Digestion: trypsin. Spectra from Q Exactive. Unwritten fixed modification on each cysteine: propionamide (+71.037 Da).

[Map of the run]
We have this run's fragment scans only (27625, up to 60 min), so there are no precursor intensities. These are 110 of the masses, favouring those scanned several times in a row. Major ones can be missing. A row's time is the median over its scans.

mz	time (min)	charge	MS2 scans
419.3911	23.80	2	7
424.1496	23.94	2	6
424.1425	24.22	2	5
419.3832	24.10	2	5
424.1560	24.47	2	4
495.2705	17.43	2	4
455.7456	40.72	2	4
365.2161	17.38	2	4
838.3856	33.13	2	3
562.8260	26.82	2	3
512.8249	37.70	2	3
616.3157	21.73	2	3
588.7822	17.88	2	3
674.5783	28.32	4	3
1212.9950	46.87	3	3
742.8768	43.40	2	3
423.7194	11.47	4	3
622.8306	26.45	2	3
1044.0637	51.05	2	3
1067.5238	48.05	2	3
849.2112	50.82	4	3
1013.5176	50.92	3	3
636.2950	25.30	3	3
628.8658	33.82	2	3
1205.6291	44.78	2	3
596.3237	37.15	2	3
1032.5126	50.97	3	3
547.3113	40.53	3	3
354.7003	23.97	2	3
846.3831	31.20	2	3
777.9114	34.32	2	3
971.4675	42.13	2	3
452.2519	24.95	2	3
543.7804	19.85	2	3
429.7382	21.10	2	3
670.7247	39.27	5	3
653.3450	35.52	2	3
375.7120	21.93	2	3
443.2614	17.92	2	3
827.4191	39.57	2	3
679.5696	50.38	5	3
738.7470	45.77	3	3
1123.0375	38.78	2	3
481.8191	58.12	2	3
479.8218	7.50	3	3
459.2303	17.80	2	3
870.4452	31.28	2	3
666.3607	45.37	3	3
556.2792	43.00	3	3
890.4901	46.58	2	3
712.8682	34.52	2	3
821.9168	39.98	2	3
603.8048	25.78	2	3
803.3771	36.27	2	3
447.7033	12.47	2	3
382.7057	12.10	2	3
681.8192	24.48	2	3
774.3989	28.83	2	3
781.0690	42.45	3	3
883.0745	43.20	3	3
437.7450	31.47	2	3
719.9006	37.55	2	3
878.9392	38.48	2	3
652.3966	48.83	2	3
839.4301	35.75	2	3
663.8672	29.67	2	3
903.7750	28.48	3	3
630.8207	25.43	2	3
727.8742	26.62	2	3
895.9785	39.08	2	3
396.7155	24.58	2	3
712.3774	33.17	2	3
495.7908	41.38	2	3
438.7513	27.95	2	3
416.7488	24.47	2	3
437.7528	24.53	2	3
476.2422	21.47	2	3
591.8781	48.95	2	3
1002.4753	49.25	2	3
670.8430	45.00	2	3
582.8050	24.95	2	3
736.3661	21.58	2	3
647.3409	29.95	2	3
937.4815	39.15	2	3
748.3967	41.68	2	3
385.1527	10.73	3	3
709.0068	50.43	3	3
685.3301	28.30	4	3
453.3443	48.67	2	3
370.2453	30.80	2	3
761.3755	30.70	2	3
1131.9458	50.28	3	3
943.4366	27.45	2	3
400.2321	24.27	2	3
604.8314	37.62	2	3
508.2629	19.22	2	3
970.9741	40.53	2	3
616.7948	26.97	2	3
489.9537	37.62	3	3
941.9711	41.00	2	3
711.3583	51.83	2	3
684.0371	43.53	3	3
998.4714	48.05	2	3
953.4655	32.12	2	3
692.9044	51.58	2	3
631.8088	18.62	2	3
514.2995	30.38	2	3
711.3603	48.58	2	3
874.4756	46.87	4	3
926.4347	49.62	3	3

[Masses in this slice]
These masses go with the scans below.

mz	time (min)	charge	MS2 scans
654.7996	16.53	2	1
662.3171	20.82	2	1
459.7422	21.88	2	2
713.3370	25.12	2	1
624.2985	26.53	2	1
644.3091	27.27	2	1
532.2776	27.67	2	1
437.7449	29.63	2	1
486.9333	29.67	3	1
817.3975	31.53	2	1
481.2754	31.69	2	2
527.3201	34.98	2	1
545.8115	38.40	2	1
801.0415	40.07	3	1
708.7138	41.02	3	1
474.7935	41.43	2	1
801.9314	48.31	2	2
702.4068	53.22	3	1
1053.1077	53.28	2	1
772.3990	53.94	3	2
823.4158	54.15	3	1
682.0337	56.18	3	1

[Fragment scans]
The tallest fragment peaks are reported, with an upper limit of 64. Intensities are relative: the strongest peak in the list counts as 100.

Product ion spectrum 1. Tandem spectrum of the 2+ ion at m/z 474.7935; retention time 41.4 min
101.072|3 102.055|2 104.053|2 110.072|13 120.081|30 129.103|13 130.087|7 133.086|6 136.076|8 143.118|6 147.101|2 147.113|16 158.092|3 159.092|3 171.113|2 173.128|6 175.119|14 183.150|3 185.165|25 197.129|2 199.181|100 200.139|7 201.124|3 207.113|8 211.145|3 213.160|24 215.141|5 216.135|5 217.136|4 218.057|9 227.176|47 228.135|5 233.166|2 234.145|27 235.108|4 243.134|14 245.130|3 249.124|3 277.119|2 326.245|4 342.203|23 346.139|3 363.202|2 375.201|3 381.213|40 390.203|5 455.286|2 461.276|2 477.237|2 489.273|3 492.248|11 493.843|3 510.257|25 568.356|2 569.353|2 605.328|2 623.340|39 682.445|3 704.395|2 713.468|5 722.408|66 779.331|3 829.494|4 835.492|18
Explained peaks:
147.113  y1 +K
234.145  y2 +S
381.213  y3 +F
510.257  y4 +E
623.340  y5 +L
722.408  y6 +V
835.492  y7 +L
227.176  b2 +LL
326.245  b3 +V
129.103  y1-H2O
130.087  y1-NH3
216.135  y2-H2O
363.202  y3-H2O
492.248  y4-H2O
605.328  y5-H2O
704.395  y6-H2O
199.181  a2
185.165  int(LV-CO)
207.113  int(FS-CO)
213.160  int(LV)
215.141  int(LE-CO)
235.108  int(FS)
243.134  int(LE)
249.124  int(EF-CO)
277.119  int(EF)
342.203  int(VLE)
390.203  int(LEF)
455.286  int(LVLE)
477.237  int(LEFS)
489.273  int(VLEF)
102.055  Imm-E
120.081  Imm-F
Ranking: {"LLVLEFSK": "99%"}

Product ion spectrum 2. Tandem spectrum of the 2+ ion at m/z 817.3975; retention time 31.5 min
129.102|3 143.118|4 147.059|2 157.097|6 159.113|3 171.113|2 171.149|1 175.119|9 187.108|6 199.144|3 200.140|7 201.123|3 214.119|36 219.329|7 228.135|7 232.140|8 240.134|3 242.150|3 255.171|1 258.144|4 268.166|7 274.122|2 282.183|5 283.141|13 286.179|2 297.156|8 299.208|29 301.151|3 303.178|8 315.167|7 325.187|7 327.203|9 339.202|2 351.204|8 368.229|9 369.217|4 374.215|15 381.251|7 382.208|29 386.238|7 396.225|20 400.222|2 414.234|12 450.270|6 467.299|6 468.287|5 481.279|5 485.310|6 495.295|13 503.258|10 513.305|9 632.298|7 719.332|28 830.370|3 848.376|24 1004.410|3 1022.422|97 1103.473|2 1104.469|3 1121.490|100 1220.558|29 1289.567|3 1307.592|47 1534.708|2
Explained peaks:
175.119  y1 +R
232.140  y2 +G
303.178  y3 +A
374.215  y4 +A
503.258  y5 +E
632.298  y6 +E
719.332  y7 +S
848.376  y8 +E
1022.422  y9 +C
1121.490  y10 +V
1220.558  y11 +V
1307.592  y12 +S
1534.708  y15 +GGL
157.097  b2 +VG
214.119  b3 +G
327.203  b4 +L
414.234  b5 +S
513.305  b6 +V
830.370  y8-H2O
1004.410  y9-H2O
1103.473  y10-H2O
1104.469  y10-NH3
396.225  b5-H2O
495.295  b6-H2O
129.102  a2
299.208  a4
386.238  a5
485.310  a6
143.118  int(GL-CO)
159.113  int(SV-CO)
171.113  int(GL)
171.149  int(VV-CO)
187.108  int(SV)
199.144  int(VV)
201.123  int(LS)
228.135  int(GGL)
240.134  int(GLS-H2O)
258.144  int(GLS)
268.166  int(SVV-H2O)
274.122  int(VC)
286.179  int(SVV)
315.167  int(GGLS)
Ranking: {"VGGLSVVCESEEAAGR": "99%"}

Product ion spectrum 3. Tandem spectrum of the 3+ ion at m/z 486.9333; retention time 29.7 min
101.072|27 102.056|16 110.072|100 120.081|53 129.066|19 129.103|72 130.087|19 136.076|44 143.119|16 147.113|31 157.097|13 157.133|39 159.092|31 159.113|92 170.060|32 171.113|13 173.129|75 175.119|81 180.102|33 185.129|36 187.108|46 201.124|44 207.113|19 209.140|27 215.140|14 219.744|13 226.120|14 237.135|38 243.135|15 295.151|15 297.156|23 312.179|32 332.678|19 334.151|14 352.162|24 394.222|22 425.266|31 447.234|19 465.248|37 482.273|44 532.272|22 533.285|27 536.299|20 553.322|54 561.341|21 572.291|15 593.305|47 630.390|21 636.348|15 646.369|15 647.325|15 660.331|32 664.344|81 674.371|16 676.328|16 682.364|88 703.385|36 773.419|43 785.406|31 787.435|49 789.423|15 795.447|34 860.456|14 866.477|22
Explained peaks:
175.119  y1 +R
312.179  y2 +H
425.266  y3 +I
553.322  y4 +Q
682.364  y5 +E
795.447  y6 +L
237.135  b2 +HV
352.162  b3 +D
465.248  b4 +L
593.305  b5 +Q
297.156  b5++
664.344  b6 +A
332.678  b6++
295.151  y2-NH3
536.299  y4-NH3
334.151  b3-H2O
447.234  b4-H2O
209.140  a2
636.348  a6
101.072  Imm-Q
102.056  Imm-E
110.072  Imm-H
Ranking: {"HVDLQALEQIHR": "99%"}

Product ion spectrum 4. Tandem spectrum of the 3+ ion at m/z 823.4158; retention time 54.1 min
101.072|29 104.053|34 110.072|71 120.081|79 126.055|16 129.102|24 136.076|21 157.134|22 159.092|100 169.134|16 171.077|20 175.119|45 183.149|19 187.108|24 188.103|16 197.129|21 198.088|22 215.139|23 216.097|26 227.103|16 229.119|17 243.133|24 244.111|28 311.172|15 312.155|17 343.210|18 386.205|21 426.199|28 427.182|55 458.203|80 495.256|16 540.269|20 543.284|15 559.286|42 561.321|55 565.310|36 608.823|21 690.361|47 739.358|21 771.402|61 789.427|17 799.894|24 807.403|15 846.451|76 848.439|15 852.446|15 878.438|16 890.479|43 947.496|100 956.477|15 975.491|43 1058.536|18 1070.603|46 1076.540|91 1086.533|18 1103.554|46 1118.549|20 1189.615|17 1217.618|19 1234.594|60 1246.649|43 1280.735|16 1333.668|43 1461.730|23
Explained peaks:
175.119  y1 +R
561.321  y5
690.361  y6 +E
789.427  y7 +V
846.451  y8 +G
975.491  y9 +E
1103.554  y10 +Q
1234.594  y11 +M
1333.668  y12 +V
1461.730  y13 +Q
799.894  y14++ +H
956.477  y17++ +AEL
216.097  b2 +QS
1086.533  y10-NH3
198.088  b2-H2O
311.172  b3-H2O
312.155  b3-NH3
426.199  b4-H2O
427.182  b4-NH3
540.269  b5-NH3
739.358  b7-H2O
852.446  b8-H2O
495.256  b9-H2O++
1118.549  b10-NH3
559.286  b10-H2O++
1217.618  b11-NH3
608.823  b11-H2O++
101.072  a1
188.103  a2
215.139  int(EL-CO)
229.119  int(LD)
243.133  int(EL)
104.053  Imm-M
110.072  Imm-H
Ranking: {"QSLDLAELHQVMQEGVEGVVMR": "99%"}

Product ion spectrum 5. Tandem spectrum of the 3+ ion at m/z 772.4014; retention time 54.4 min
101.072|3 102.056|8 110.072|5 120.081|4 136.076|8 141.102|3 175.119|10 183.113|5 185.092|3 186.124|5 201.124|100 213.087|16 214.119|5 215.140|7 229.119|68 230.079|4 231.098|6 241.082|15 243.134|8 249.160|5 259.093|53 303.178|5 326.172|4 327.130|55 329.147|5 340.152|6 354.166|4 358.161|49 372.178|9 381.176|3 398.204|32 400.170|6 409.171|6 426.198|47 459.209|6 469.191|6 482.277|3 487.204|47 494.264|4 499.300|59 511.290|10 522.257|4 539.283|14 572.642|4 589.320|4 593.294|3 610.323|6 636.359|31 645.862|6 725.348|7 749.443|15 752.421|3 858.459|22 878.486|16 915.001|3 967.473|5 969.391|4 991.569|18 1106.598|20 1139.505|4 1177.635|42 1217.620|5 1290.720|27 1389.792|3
Explained peaks:
175.119  y1 +R
303.178  y2 +Q
499.300  y4 +PV
636.359  y5 +H
749.443  y6 +I
878.486  y7 +E
991.569  y8 +L
1106.598  y9 +D
1177.635  y10 +A
589.320  y10++
1290.720  y11 +I
645.862  y11++
1389.792  y12 +V
752.421  y13++ +N
858.459  y15++ +PD
915.001  y16++ +I
229.119  b2 +DL
358.161  b3 +E
487.204  b4 +E
482.277  y4-NH3
340.152  b3-H2O
469.191  b4-H2O
201.124  a2
459.209  a4
185.092  int(PD-CO)
186.124  int(NV-CO)
213.087  int(PD)
214.119  int(NV)
215.140  int(LE-CO)
230.079  int(DN)
231.098  int(EE-CO)
241.082  int(EE-H2O)
243.134  int(LE)
259.093  int(EE)
326.172  int(IPD)
327.130  int(PDN)
329.147  int(DNV)
354.166  int(LEE-H2O)
372.178  int(LEE)
426.198  int(PDNV)
539.283  int(PDNVI)
610.323  int(PDNVIA)
101.072  Imm-Q
102.056  Imm-E
110.072  Imm-H
Ranking: {"DLEEIPDNVIADLEIHPVQR": "99%"}

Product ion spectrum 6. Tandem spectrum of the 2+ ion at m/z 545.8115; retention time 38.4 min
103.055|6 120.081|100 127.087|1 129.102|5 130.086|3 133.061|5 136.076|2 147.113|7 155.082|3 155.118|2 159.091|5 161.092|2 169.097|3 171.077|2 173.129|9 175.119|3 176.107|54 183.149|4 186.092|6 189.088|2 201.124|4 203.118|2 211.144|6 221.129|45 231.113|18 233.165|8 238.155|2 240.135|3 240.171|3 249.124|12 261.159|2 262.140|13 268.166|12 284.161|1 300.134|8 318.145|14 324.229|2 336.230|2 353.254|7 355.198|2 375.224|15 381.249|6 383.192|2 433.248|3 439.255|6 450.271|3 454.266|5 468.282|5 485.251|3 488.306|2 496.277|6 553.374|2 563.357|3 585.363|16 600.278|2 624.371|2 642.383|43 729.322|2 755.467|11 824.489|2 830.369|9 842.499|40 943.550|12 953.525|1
Explained peaks:
147.113  y1 +K
262.140  y2 +D
375.224  y3 +L
488.306  y4 +L
585.363  y5 +P
642.383  y6 +G
755.467  y7 +L
842.499  y8 +S
943.550  y9 +T
249.124  b2 +FT
129.102  y1-H2O
130.086  y1-NH3
624.371  y6-H2O
824.489  y8-H2O
231.113  b2-H2O
318.145  b3-H2O
221.129  a2
127.087  int(GP-CO)
155.082  int(GP)
161.092  int(TS-CO)
171.077  int(TS-H2O)
173.129  int(SL-CO)
183.149  int(PL-CO)
189.088  int(TS)
201.124  int(SL)
211.144  int(PL)
268.166  int(LGP)
324.229  int(PLL)
355.198  int(SLGP)
381.249  int(LGPL)
439.255  int(PLLD)
120.081  Imm-F
Ranking: {"FTSLGPLLDK": "99%"}

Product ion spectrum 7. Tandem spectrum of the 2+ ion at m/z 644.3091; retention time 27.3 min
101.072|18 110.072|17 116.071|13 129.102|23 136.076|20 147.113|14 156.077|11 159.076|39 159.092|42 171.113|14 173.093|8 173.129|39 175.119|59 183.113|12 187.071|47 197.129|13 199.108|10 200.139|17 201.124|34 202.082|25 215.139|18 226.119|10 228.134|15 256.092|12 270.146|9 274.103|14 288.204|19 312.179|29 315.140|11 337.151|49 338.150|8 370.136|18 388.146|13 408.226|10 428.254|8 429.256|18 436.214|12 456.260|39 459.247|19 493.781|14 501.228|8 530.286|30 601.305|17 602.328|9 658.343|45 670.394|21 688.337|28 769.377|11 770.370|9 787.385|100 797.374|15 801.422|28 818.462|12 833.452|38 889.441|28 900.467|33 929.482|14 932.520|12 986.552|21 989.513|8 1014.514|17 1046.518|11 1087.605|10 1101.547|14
Explained peaks:
175.119  y1 +R
312.179  y2 +H
459.247  y3 +F
530.286  y4 +A
658.343  y5 +Q
787.385  y6 +E
900.467  y7 +I
1014.514  y8 +N
1101.547  y9 +S
187.071  b2 +DA
274.103  b3 +S
388.146  b4 +N
501.228  b5 +I
769.377  y6-H2O
256.092  b3-H2O
370.136  b4-H2O
159.076  a2
101.072  Imm-Q
110.072  Imm-H
Ranking: {"DASNIEQAFHR": "99%"}

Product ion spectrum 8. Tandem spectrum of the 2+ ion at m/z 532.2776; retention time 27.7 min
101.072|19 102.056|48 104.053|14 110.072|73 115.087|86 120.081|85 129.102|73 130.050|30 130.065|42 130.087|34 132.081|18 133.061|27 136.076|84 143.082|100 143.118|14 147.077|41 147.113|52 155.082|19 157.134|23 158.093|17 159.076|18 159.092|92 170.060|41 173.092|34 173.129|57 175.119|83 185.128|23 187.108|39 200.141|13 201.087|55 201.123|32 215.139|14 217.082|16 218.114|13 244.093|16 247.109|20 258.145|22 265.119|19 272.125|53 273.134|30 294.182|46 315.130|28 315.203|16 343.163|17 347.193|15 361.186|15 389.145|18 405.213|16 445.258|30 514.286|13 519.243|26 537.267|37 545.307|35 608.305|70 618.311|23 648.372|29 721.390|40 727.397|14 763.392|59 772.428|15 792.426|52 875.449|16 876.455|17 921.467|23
Explained peaks:
147.113  y1 +K
294.182  y2 +F
537.267  y4 +NE
608.305  y5 +A
721.390  y6 +L
792.426  y7 +A
921.467  y8 +E
143.082  b2 +AA
272.125  b3 +E
343.163  b4 +A
129.102  y1-H2O
130.087  y1-NH3
405.213  y3-H2O
115.087  a2
315.130  int(ANE)
102.056  Imm-E
120.081  Imm-F
Ranking: {"AAEALANEFK": "99%"}

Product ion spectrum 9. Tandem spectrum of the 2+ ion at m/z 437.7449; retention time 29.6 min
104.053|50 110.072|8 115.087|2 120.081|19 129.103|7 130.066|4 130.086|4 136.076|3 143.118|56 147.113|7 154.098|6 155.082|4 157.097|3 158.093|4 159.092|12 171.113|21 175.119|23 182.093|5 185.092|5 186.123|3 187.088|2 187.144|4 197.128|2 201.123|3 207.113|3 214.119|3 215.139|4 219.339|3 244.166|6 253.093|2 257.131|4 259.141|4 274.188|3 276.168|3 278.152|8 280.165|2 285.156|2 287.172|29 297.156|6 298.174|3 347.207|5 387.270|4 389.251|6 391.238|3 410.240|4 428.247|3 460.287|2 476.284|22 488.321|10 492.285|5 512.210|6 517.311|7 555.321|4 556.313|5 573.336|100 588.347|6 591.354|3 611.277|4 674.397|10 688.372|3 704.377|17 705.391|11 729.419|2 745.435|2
Explained peaks:
175.119  y1 +R
276.168  y2 +T
389.251  y3 +I
476.284  y4 +S
573.336  y5 +P
287.172  y5++
704.377  y6 +M
171.113  b2 +GL
158.093  y1-NH3
259.141  y2-NH3
555.321  y5-H2O
556.313  y5-NH3
143.118  a2
157.097  int(PS-CO)
185.092  int(PS)
187.144  int(IT-CO)
197.128  int(IT-H2O)
201.123  int(SI)
215.139  int(IT)
280.165  int(PSI-H2O)
298.174  int(PSI)
104.053  Imm-M
Ranking: {"GLMPSITR": "99%"}

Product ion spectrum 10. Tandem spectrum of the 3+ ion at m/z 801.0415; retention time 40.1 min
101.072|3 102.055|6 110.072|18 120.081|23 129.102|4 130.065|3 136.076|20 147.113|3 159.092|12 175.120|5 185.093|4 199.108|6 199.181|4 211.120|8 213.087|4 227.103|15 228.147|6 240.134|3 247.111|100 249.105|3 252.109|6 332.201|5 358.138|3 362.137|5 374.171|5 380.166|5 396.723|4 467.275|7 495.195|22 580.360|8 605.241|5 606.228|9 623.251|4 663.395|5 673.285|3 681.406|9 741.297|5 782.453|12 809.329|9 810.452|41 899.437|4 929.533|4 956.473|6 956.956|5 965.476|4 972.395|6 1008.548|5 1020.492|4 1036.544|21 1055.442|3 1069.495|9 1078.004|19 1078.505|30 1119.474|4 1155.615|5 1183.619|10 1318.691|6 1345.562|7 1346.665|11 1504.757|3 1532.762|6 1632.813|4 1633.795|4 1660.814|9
Explained peaks:
247.111  y2 +PM
362.137  y3 +D
741.297  y6 +HNQ
1055.442  y8 +WQ
228.147  b2 +AR
467.275  b5 +PAA
580.360  b6 +L
681.406  b7 +T
810.452  b8 +E
1036.544  b10 +PE
1183.619  b11 +F
1346.665  b12 +Y
1532.762  b13 +W
1660.814  b14 +Q
899.437  b15++ +H
956.473  b16++ +N
1020.492  b17++ +Q
1078.004  b18++ +D
211.120  b2-NH3
663.395  b7-H2O
332.201  b7-H2O++
396.723  b8-H2O++
1069.495  b18-NH3++
782.453  a8
1008.548  a10
1155.615  a11
1318.691  a12
1504.757  a13
1632.813  a14
185.093  int(DP-CO)
199.108  int(EP-CO)
213.087  int(DP)
227.103  int(EP)
240.134  int(PAA)
252.109  int(HN)
358.138  int(NQD)
374.171  int(PEF)
380.166  int(QHN)
495.195  int(HNQD)
101.072  Imm-Q
102.055  Imm-E
110.072  Imm-H
120.081  Imm-F
136.076  Imm-Y
159.092  Imm-W
1078.505  b18++ isotope
Ranking: {"ARPAALTEPEFYWQHNQDPM": "99%"}

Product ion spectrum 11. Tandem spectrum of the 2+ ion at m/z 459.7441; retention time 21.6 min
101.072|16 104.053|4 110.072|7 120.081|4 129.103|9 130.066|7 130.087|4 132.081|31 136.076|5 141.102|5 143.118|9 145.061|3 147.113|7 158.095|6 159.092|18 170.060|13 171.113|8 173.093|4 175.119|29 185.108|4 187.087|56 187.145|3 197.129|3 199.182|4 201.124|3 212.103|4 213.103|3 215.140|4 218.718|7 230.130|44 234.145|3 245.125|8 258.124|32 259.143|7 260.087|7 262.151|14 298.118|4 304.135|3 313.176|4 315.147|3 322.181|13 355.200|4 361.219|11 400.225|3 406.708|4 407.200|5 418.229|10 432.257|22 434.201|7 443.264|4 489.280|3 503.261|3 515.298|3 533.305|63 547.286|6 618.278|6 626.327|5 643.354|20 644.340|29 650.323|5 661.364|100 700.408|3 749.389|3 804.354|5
Explained peaks:
175.119  y1 +R
262.151  y2 +S
361.219  y3 +V
432.257  y4 +A
533.305  y5 +T
661.364  y6 +Q
258.124  b2 +AW
158.095  y1-NH3
245.125  y2-NH3
515.298  y5-H2O
643.354  y6-H2O
644.340  y6-NH3
322.181  y6-H2O++
230.130  a2
143.118  int(AV-CO)
171.113  int(AV)
173.093  int(TA)
315.147  int(WQ)
101.072  Imm-Q
159.092  Imm-W
Ranking: {"AWQTAVSR": "99%"}

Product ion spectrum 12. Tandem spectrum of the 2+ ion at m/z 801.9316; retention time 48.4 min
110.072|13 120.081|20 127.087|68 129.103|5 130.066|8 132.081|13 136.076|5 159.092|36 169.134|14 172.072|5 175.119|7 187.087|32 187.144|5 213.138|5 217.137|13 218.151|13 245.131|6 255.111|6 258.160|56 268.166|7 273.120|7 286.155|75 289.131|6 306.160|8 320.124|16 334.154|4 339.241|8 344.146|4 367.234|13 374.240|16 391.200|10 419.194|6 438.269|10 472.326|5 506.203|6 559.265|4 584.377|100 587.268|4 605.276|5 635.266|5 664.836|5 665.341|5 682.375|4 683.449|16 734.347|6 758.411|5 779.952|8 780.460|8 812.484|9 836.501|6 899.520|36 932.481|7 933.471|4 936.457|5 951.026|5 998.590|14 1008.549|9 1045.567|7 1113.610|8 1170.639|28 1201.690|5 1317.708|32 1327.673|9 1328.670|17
Explained peaks:
218.151  y2 +AK
374.240  y4 +GV
584.377  y6 +PL
683.449  y7 +V
812.484  y8 +E
899.520  y9 +S
998.590  y10 +V
1113.610  y11 +D
1170.639  y12 +G
1317.708  y13 +F
286.155  b2 +VW
605.276  b5 +FGD
129.103  y1-H2O
587.268  b5-H2O
258.160  a2
268.166  int(PLG)
306.160  int(WF-CO)
320.124  int(FGD)
334.154  int(WF)
367.234  int(VPLG)
419.194  int(FGDV)
438.269  int(PLGVA)
506.203  int(WFGD)
120.081  Imm-F
159.092  Imm-W
Ranking: {"VWFGDVSEVPLGVAK": "99%"}

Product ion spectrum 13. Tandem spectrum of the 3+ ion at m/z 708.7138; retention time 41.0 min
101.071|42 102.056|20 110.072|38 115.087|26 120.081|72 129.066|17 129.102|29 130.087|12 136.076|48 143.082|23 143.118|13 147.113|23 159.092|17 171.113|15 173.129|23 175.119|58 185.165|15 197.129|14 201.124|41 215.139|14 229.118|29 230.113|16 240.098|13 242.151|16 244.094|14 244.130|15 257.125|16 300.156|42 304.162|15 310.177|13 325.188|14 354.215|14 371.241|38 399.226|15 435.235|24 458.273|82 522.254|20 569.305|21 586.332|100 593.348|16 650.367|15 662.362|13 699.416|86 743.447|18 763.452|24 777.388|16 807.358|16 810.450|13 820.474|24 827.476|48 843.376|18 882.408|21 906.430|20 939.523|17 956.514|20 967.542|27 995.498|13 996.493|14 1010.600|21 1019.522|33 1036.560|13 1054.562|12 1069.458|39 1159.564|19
Explained peaks:
175.119  y1 +R
371.241  y3 +PV
458.273  y4 +S
586.332  y5 +Q
699.416  y6 +L
827.476  y7 +Q
956.514  y8 +E
143.082  b2 +AA
230.113  b3 +S
593.348  b6 +LLH
650.367  b7 +G
763.452  b8 +L
820.474  b9 +G
967.542  b10 +F
1054.562  b11 +S
354.215  y3-NH3
569.305  y5-NH3
810.450  y7-NH3
325.188  b4-H2O
1036.560  b11-H2O
115.087  a2
143.118  int(GL-CO)
171.113  int(GL)
173.129  int(SL-CO)
197.129  int(PV)
201.124  int(SL)
242.151  int(QL)
244.094  int(NE)
101.071  Imm-Q
102.056  Imm-E
110.072  Imm-H
120.081  Imm-F
Ranking: {"AASLLHGLGFSNEQLQSPVR": "99%"}

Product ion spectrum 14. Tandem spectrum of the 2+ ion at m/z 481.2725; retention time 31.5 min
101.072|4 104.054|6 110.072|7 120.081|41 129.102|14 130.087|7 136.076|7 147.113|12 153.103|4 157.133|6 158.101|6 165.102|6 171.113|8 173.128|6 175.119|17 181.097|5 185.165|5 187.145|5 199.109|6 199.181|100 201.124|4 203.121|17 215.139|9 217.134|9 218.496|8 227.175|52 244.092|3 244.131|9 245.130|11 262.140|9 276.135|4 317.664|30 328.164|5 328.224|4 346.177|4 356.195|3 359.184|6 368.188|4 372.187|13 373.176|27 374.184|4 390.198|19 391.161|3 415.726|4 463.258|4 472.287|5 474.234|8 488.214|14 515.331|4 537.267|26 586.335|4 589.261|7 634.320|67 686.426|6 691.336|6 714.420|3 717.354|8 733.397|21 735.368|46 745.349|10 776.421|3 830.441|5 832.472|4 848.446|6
Explained peaks:
147.113  y1 +K
262.140  y2 +D
390.198  y3 +Q
537.267  y4 +F
634.320  y5 +P
317.664  y5++
735.368  y6 +T
368.188  y6++
848.446  y7 +L
227.175  b2 +LL
328.224  b3 +T
129.102  y1-H2O
130.087  y1-NH3
244.131  y2-H2O
372.187  y3-H2O
373.176  y3-NH3
717.354  y6-H2O
359.184  y6-H2O++
830.441  y7-H2O
415.726  y7-H2O++
199.181  a2
171.113  int(TP-CO)
181.097  int(TP-H2O)
187.145  int(LT-CO)
199.109  int(TP)
215.139  int(LT)
217.134  int(PF-CO)
244.092  int(QD)
245.130  int(PF)
276.135  int(FQ)
328.164  int(TPF-H2O)
346.177  int(TPF)
391.161  int(FQD)
474.234  int(TPFQ)
488.214  int(PFQD)
101.072  Imm-Q
120.081  Imm-F
Ranking: {"LLTPFQDK": "99%"}

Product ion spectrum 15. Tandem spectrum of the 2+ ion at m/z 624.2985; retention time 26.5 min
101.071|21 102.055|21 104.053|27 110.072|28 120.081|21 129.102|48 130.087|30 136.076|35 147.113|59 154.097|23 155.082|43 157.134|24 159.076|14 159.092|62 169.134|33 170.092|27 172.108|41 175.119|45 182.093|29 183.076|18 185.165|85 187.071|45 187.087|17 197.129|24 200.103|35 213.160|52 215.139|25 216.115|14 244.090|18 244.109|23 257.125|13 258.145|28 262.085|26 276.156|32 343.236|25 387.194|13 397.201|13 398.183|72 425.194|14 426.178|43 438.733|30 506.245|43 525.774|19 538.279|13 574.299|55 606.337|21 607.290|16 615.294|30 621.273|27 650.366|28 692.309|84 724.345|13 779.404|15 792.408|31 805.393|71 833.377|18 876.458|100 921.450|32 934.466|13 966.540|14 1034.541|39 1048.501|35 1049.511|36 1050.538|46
Explained peaks:
147.113  y1 +K
276.156  y2 +E
506.245  y4 +TE
621.273  y5 +D
692.309  y6 +A
805.393  y7 +I
1048.501  y9 +GW
200.103  b2 +QA
257.125  b3 +G
129.102  y1-H2O
130.087  y1-NH3
258.145  y2-H2O
182.093  b2-H2O
183.076  b2-NH3
425.194  b4-H2O
426.178  b4-NH3
538.279  b5-H2O
724.345  b7-H2O
101.071  a1
172.108  a2
615.294  p-H2O++
102.055  Imm-E
159.092  Imm-W
1049.511  y9 isotope
Ranking: {"QAGWIADTEEK": "99%"}

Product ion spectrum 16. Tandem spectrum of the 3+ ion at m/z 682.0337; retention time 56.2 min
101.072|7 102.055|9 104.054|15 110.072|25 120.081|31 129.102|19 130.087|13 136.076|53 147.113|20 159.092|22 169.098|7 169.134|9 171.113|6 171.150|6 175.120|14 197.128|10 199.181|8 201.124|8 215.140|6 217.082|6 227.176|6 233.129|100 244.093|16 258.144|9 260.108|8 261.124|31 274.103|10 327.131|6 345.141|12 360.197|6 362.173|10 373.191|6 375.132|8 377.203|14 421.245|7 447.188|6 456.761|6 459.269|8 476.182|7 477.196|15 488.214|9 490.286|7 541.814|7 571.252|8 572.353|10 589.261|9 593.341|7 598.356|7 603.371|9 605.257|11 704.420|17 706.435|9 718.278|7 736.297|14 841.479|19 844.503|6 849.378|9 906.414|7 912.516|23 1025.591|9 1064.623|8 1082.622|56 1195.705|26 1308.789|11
Explained peaks:
147.113  y1 +K
377.203  y3 +TE
490.286  y4 +L
603.371  y5 +L
704.420  y6 +T
841.479  y7 +H
421.245  y7++
912.516  y8 +A
456.761  y8++
1025.591  y9 +I
1082.622  y10 +G
541.814  y10++
1195.705  y11 +I
598.356  y11++
1308.789  y12 +L
261.124  b2 +PY
362.173  b3 +T
477.196  b4 +D
605.257  b6 +GA
736.297  b7 +M
849.378  b8 +L
129.102  y1-H2O
130.087  y1-NH3
258.144  y2-H2O
233.129  a2
171.113  int(IG)
197.128  int(TL-H2O)
199.181  int(LI-CO)
215.140  int(TL)
217.082  int(TD)
227.176  int(LI)
244.093  int(DGA)
260.108  int(GAM)
274.103  int(TDG)
345.141  int(TDGA)
373.191  int(GAML)
375.132  int(DGAM)
102.055  Imm-E
104.054  Imm-M
110.072  Imm-H
136.076  Imm-Y
Ranking: {"PYTDGAMLIGIAHTLLTEK": "99%"}

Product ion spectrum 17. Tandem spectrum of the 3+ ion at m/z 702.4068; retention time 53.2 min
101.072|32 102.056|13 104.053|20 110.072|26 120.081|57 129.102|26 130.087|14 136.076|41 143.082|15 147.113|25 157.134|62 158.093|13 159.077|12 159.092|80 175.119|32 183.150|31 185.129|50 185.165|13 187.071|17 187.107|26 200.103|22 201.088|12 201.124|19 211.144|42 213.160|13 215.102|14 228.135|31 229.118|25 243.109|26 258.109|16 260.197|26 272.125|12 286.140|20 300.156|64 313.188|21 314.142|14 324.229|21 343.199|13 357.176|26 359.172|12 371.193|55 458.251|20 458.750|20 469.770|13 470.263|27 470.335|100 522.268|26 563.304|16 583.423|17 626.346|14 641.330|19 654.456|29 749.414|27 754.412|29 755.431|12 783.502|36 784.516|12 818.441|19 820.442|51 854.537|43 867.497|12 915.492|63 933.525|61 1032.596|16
Explained peaks:
147.113  y1 +K
260.197  y2 +L
470.335  y4 +PL
583.423  y5 +L
654.456  y6 +A
783.502  y7 +E
854.537  y8 +A
185.129  b2 +LA
313.188  b3 +Q
641.330  b6 +AQE
754.412  b7 +L
867.497  b8 +L
129.102  y1-H2O
130.087  y1-NH3
157.134  a2
200.103  int(AAG)
243.109  int(AGN)
272.125  int(AAE)
324.229  int(LPL)
101.072  Imm-Q
102.056  Imm-E
Ranking: {"LAQAQELLAAGNAAEALPLLK": "99%"}
Likely also present: ALDAVIASVTDSLK/2 at m/z 701.90, with b3 300.156, b4 371.193, b5 470.263, y5 563.304, y8 820.442, y9 933.525, y10 1032.596

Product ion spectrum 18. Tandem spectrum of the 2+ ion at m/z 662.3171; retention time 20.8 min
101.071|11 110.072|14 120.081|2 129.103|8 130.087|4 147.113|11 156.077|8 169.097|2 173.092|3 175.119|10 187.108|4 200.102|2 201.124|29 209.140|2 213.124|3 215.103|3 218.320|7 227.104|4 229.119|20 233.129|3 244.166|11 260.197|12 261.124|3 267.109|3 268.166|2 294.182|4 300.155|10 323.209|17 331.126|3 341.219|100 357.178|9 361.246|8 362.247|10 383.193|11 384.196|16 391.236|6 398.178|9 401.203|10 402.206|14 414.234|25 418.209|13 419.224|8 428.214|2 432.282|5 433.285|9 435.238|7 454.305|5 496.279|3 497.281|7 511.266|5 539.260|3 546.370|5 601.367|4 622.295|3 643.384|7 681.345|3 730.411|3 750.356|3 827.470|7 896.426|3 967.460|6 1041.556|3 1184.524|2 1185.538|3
Explained peaks:
156.077  y1 +H
398.178  y3 +NQ
511.266  y4 +I
384.196  y6++ +QQ
896.426  y7 +E
967.460  y8 +A
229.119  b2 +DL
357.178  b3 +Q
428.214  b4 +A
267.109  y2-NH3
622.295  y5-NH3
750.356  y6-NH3
539.260  y9-H2O++
201.124  a2
101.071  Imm-Q
110.072  Imm-H
Ranking: {"DLQAEQQINQH": "99%"}

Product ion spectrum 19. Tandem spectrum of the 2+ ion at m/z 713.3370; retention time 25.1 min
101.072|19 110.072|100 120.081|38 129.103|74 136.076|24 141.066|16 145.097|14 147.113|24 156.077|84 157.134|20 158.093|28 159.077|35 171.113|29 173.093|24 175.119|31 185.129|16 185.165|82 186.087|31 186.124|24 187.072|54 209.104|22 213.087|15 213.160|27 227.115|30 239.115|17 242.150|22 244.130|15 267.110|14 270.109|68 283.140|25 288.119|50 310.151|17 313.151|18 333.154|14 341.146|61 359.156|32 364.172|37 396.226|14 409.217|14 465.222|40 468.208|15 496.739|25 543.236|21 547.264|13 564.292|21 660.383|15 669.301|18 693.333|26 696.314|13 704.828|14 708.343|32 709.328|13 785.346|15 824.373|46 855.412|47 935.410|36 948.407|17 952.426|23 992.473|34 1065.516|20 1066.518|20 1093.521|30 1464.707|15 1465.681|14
Explained peaks:
175.119  y1 +R
708.343  y5
855.412  y6 +F
992.473  y7 +H
496.739  y7++
1093.521  y8 +T
547.264  y8++
186.087  b2 +NA
333.154  b3 +F
158.093  a2
704.828  p-NH3++
101.072  Imm-Q
110.072  Imm-H
120.081  Imm-F
136.076  Imm-Y
Ranking: {"NAFTHFNQQYR": "99%"}

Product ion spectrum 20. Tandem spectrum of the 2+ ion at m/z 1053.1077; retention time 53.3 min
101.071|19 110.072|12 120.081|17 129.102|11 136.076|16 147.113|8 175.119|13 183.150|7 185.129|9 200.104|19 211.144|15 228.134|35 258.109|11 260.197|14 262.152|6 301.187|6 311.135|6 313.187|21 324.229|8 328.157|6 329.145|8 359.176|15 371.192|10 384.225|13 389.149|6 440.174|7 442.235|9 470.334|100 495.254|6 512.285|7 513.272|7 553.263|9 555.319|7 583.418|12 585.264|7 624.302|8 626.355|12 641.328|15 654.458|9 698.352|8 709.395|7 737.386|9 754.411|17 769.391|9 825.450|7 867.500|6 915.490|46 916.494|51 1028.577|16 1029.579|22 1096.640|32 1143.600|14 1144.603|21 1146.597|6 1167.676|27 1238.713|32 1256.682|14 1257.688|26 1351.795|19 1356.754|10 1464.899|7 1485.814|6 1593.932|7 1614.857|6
The same neutral mass as scan 17, at another charge and at about the same time. The peaks in common include that scan's b6, b7, b8, y1, y2, y4, y5 and y6.
Explained peaks:
147.113  y1 +K
260.197  y2 +L
470.334  y4 +PL
583.418  y5 +L
654.458  y6 +A
1096.640  y11
1167.676  y12 +A
1238.713  y13 +A
1351.795  y14 +L
1593.932  y16 +EL
185.129  b2 +LA
313.187  b3 +Q
384.225  b4 +A
512.285  b5 +Q
641.328  b6 +E
754.411  b7 +L
867.500  b8 +L
129.102  y1-H2O
495.254  b5-NH3
624.302  b6-NH3
737.386  b7-NH3
200.104  int(AAG)
311.135  int(AQE-H2O)
324.229  int(LPL)
329.145  int(AQE)
371.192  int(QEL)
101.071  Imm-Q
Ranking: {"LAQAQELLAAGNAAEALPLLK": "99%"}
Likely also present: INMMEQVLDIPSQEVISR/2 at m/z 1051.55, with y1 175.119, b2 228.134, y2 262.152, b3 359.176, y8 915.490, y9 1028.577, y10 1143.600, y11 1256.682

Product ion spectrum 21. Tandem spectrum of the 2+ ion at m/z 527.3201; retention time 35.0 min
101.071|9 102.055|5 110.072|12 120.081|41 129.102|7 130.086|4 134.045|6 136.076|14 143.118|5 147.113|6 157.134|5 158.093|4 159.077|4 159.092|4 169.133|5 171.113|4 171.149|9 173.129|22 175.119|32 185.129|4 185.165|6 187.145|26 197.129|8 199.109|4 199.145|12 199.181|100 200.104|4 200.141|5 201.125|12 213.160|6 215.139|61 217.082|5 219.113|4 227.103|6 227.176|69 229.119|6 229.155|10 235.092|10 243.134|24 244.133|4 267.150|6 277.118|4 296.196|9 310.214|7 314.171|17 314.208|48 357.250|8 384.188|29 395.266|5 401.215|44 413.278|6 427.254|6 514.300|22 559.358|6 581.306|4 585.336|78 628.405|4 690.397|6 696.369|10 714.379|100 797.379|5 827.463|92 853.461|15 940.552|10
Explained peaks:
175.119  y1 +R
401.215  y3 +PE
514.300  y4 +I
585.336  y5 +A
714.379  y6 +E
827.463  y7 +I
940.552  y8 +L
227.176  b2 +LL
158.093  y1-NH3
384.188  y3-NH3
696.369  y6-H2O
199.181  a2
157.134  int(AI-CO)
185.129  int(AI)
199.109  int(PE-CO)
215.139  int(IE-CO)
227.103  int(PE)
243.134  int(IE)
314.171  int(IEA)
427.254  int(LIEA)
102.055  Imm-E
Ranking: {"LLIEAIPER": "99%"}

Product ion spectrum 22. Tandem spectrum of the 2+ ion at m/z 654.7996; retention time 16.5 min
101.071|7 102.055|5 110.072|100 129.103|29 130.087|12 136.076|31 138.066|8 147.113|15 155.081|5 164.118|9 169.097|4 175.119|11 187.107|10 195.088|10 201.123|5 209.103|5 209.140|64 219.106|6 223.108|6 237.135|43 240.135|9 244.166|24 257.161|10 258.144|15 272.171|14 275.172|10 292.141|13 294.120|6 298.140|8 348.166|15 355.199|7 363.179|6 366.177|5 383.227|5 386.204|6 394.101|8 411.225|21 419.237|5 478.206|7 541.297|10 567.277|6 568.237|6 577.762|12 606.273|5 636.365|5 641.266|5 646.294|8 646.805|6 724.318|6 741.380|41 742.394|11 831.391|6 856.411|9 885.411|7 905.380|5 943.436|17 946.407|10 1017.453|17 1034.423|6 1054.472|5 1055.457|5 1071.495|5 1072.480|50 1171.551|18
Explained peaks:
147.113  y1 +K
275.172  y2 +Q
567.277  y4 +YE
831.391  y6 +YT
946.407  y7 +D
1017.453  y8 +A
577.762  y9++ +H
606.273  y10++ +G
155.081  b2 +PG
292.141  b3 +H
363.179  b4 +A
478.206  b5 +D
641.266  b6 +Y
905.380  b8 +TY
1034.423  b9 +E
129.103  y1-H2O
130.087  y1-NH3
257.161  y2-H2O
258.144  y2-NH3
386.204  y3-H2O
101.071  Imm-Q
102.055  Imm-E
110.072  Imm-H
136.076  Imm-Y
Ranking: {"PGHADYTYEQK": "99%"}

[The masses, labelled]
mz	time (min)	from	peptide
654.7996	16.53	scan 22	PGHADYTYEQK
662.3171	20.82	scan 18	DLQAEQQINQH
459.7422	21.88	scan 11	AWQTAVSR
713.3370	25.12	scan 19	NAFTHFNQQYR
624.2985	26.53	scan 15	QAGWIADTEEK
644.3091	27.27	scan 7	DASNIEQAFHR
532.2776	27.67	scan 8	AAEALANEFK
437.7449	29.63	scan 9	GLMPSITR
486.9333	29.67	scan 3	HVDLQALEQIHR
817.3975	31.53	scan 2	VGGLSVVCESEEAAGR
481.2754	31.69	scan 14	LLTPFQDK
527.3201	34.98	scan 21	LLIEAIPER
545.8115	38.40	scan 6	FTSLGPLLDK
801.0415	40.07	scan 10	ARPAALTEPEFYWQHNQDPM
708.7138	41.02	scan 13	AASLLHGLGFSNEQLQSPVR
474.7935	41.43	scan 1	LLVLEFSK
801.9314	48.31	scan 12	VWFGDVSEVPLGVAK
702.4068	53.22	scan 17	LAQAQELLAAGNAAEALPLLK
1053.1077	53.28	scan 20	LAQAQELLAAGNAAEALPLLK
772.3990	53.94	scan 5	DLEEIPDNVIADLEIHPVQR
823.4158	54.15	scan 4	QSLDLAELHQVMQEGVEGVVMR
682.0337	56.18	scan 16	PYTDGAMLIGIAHTLLTEK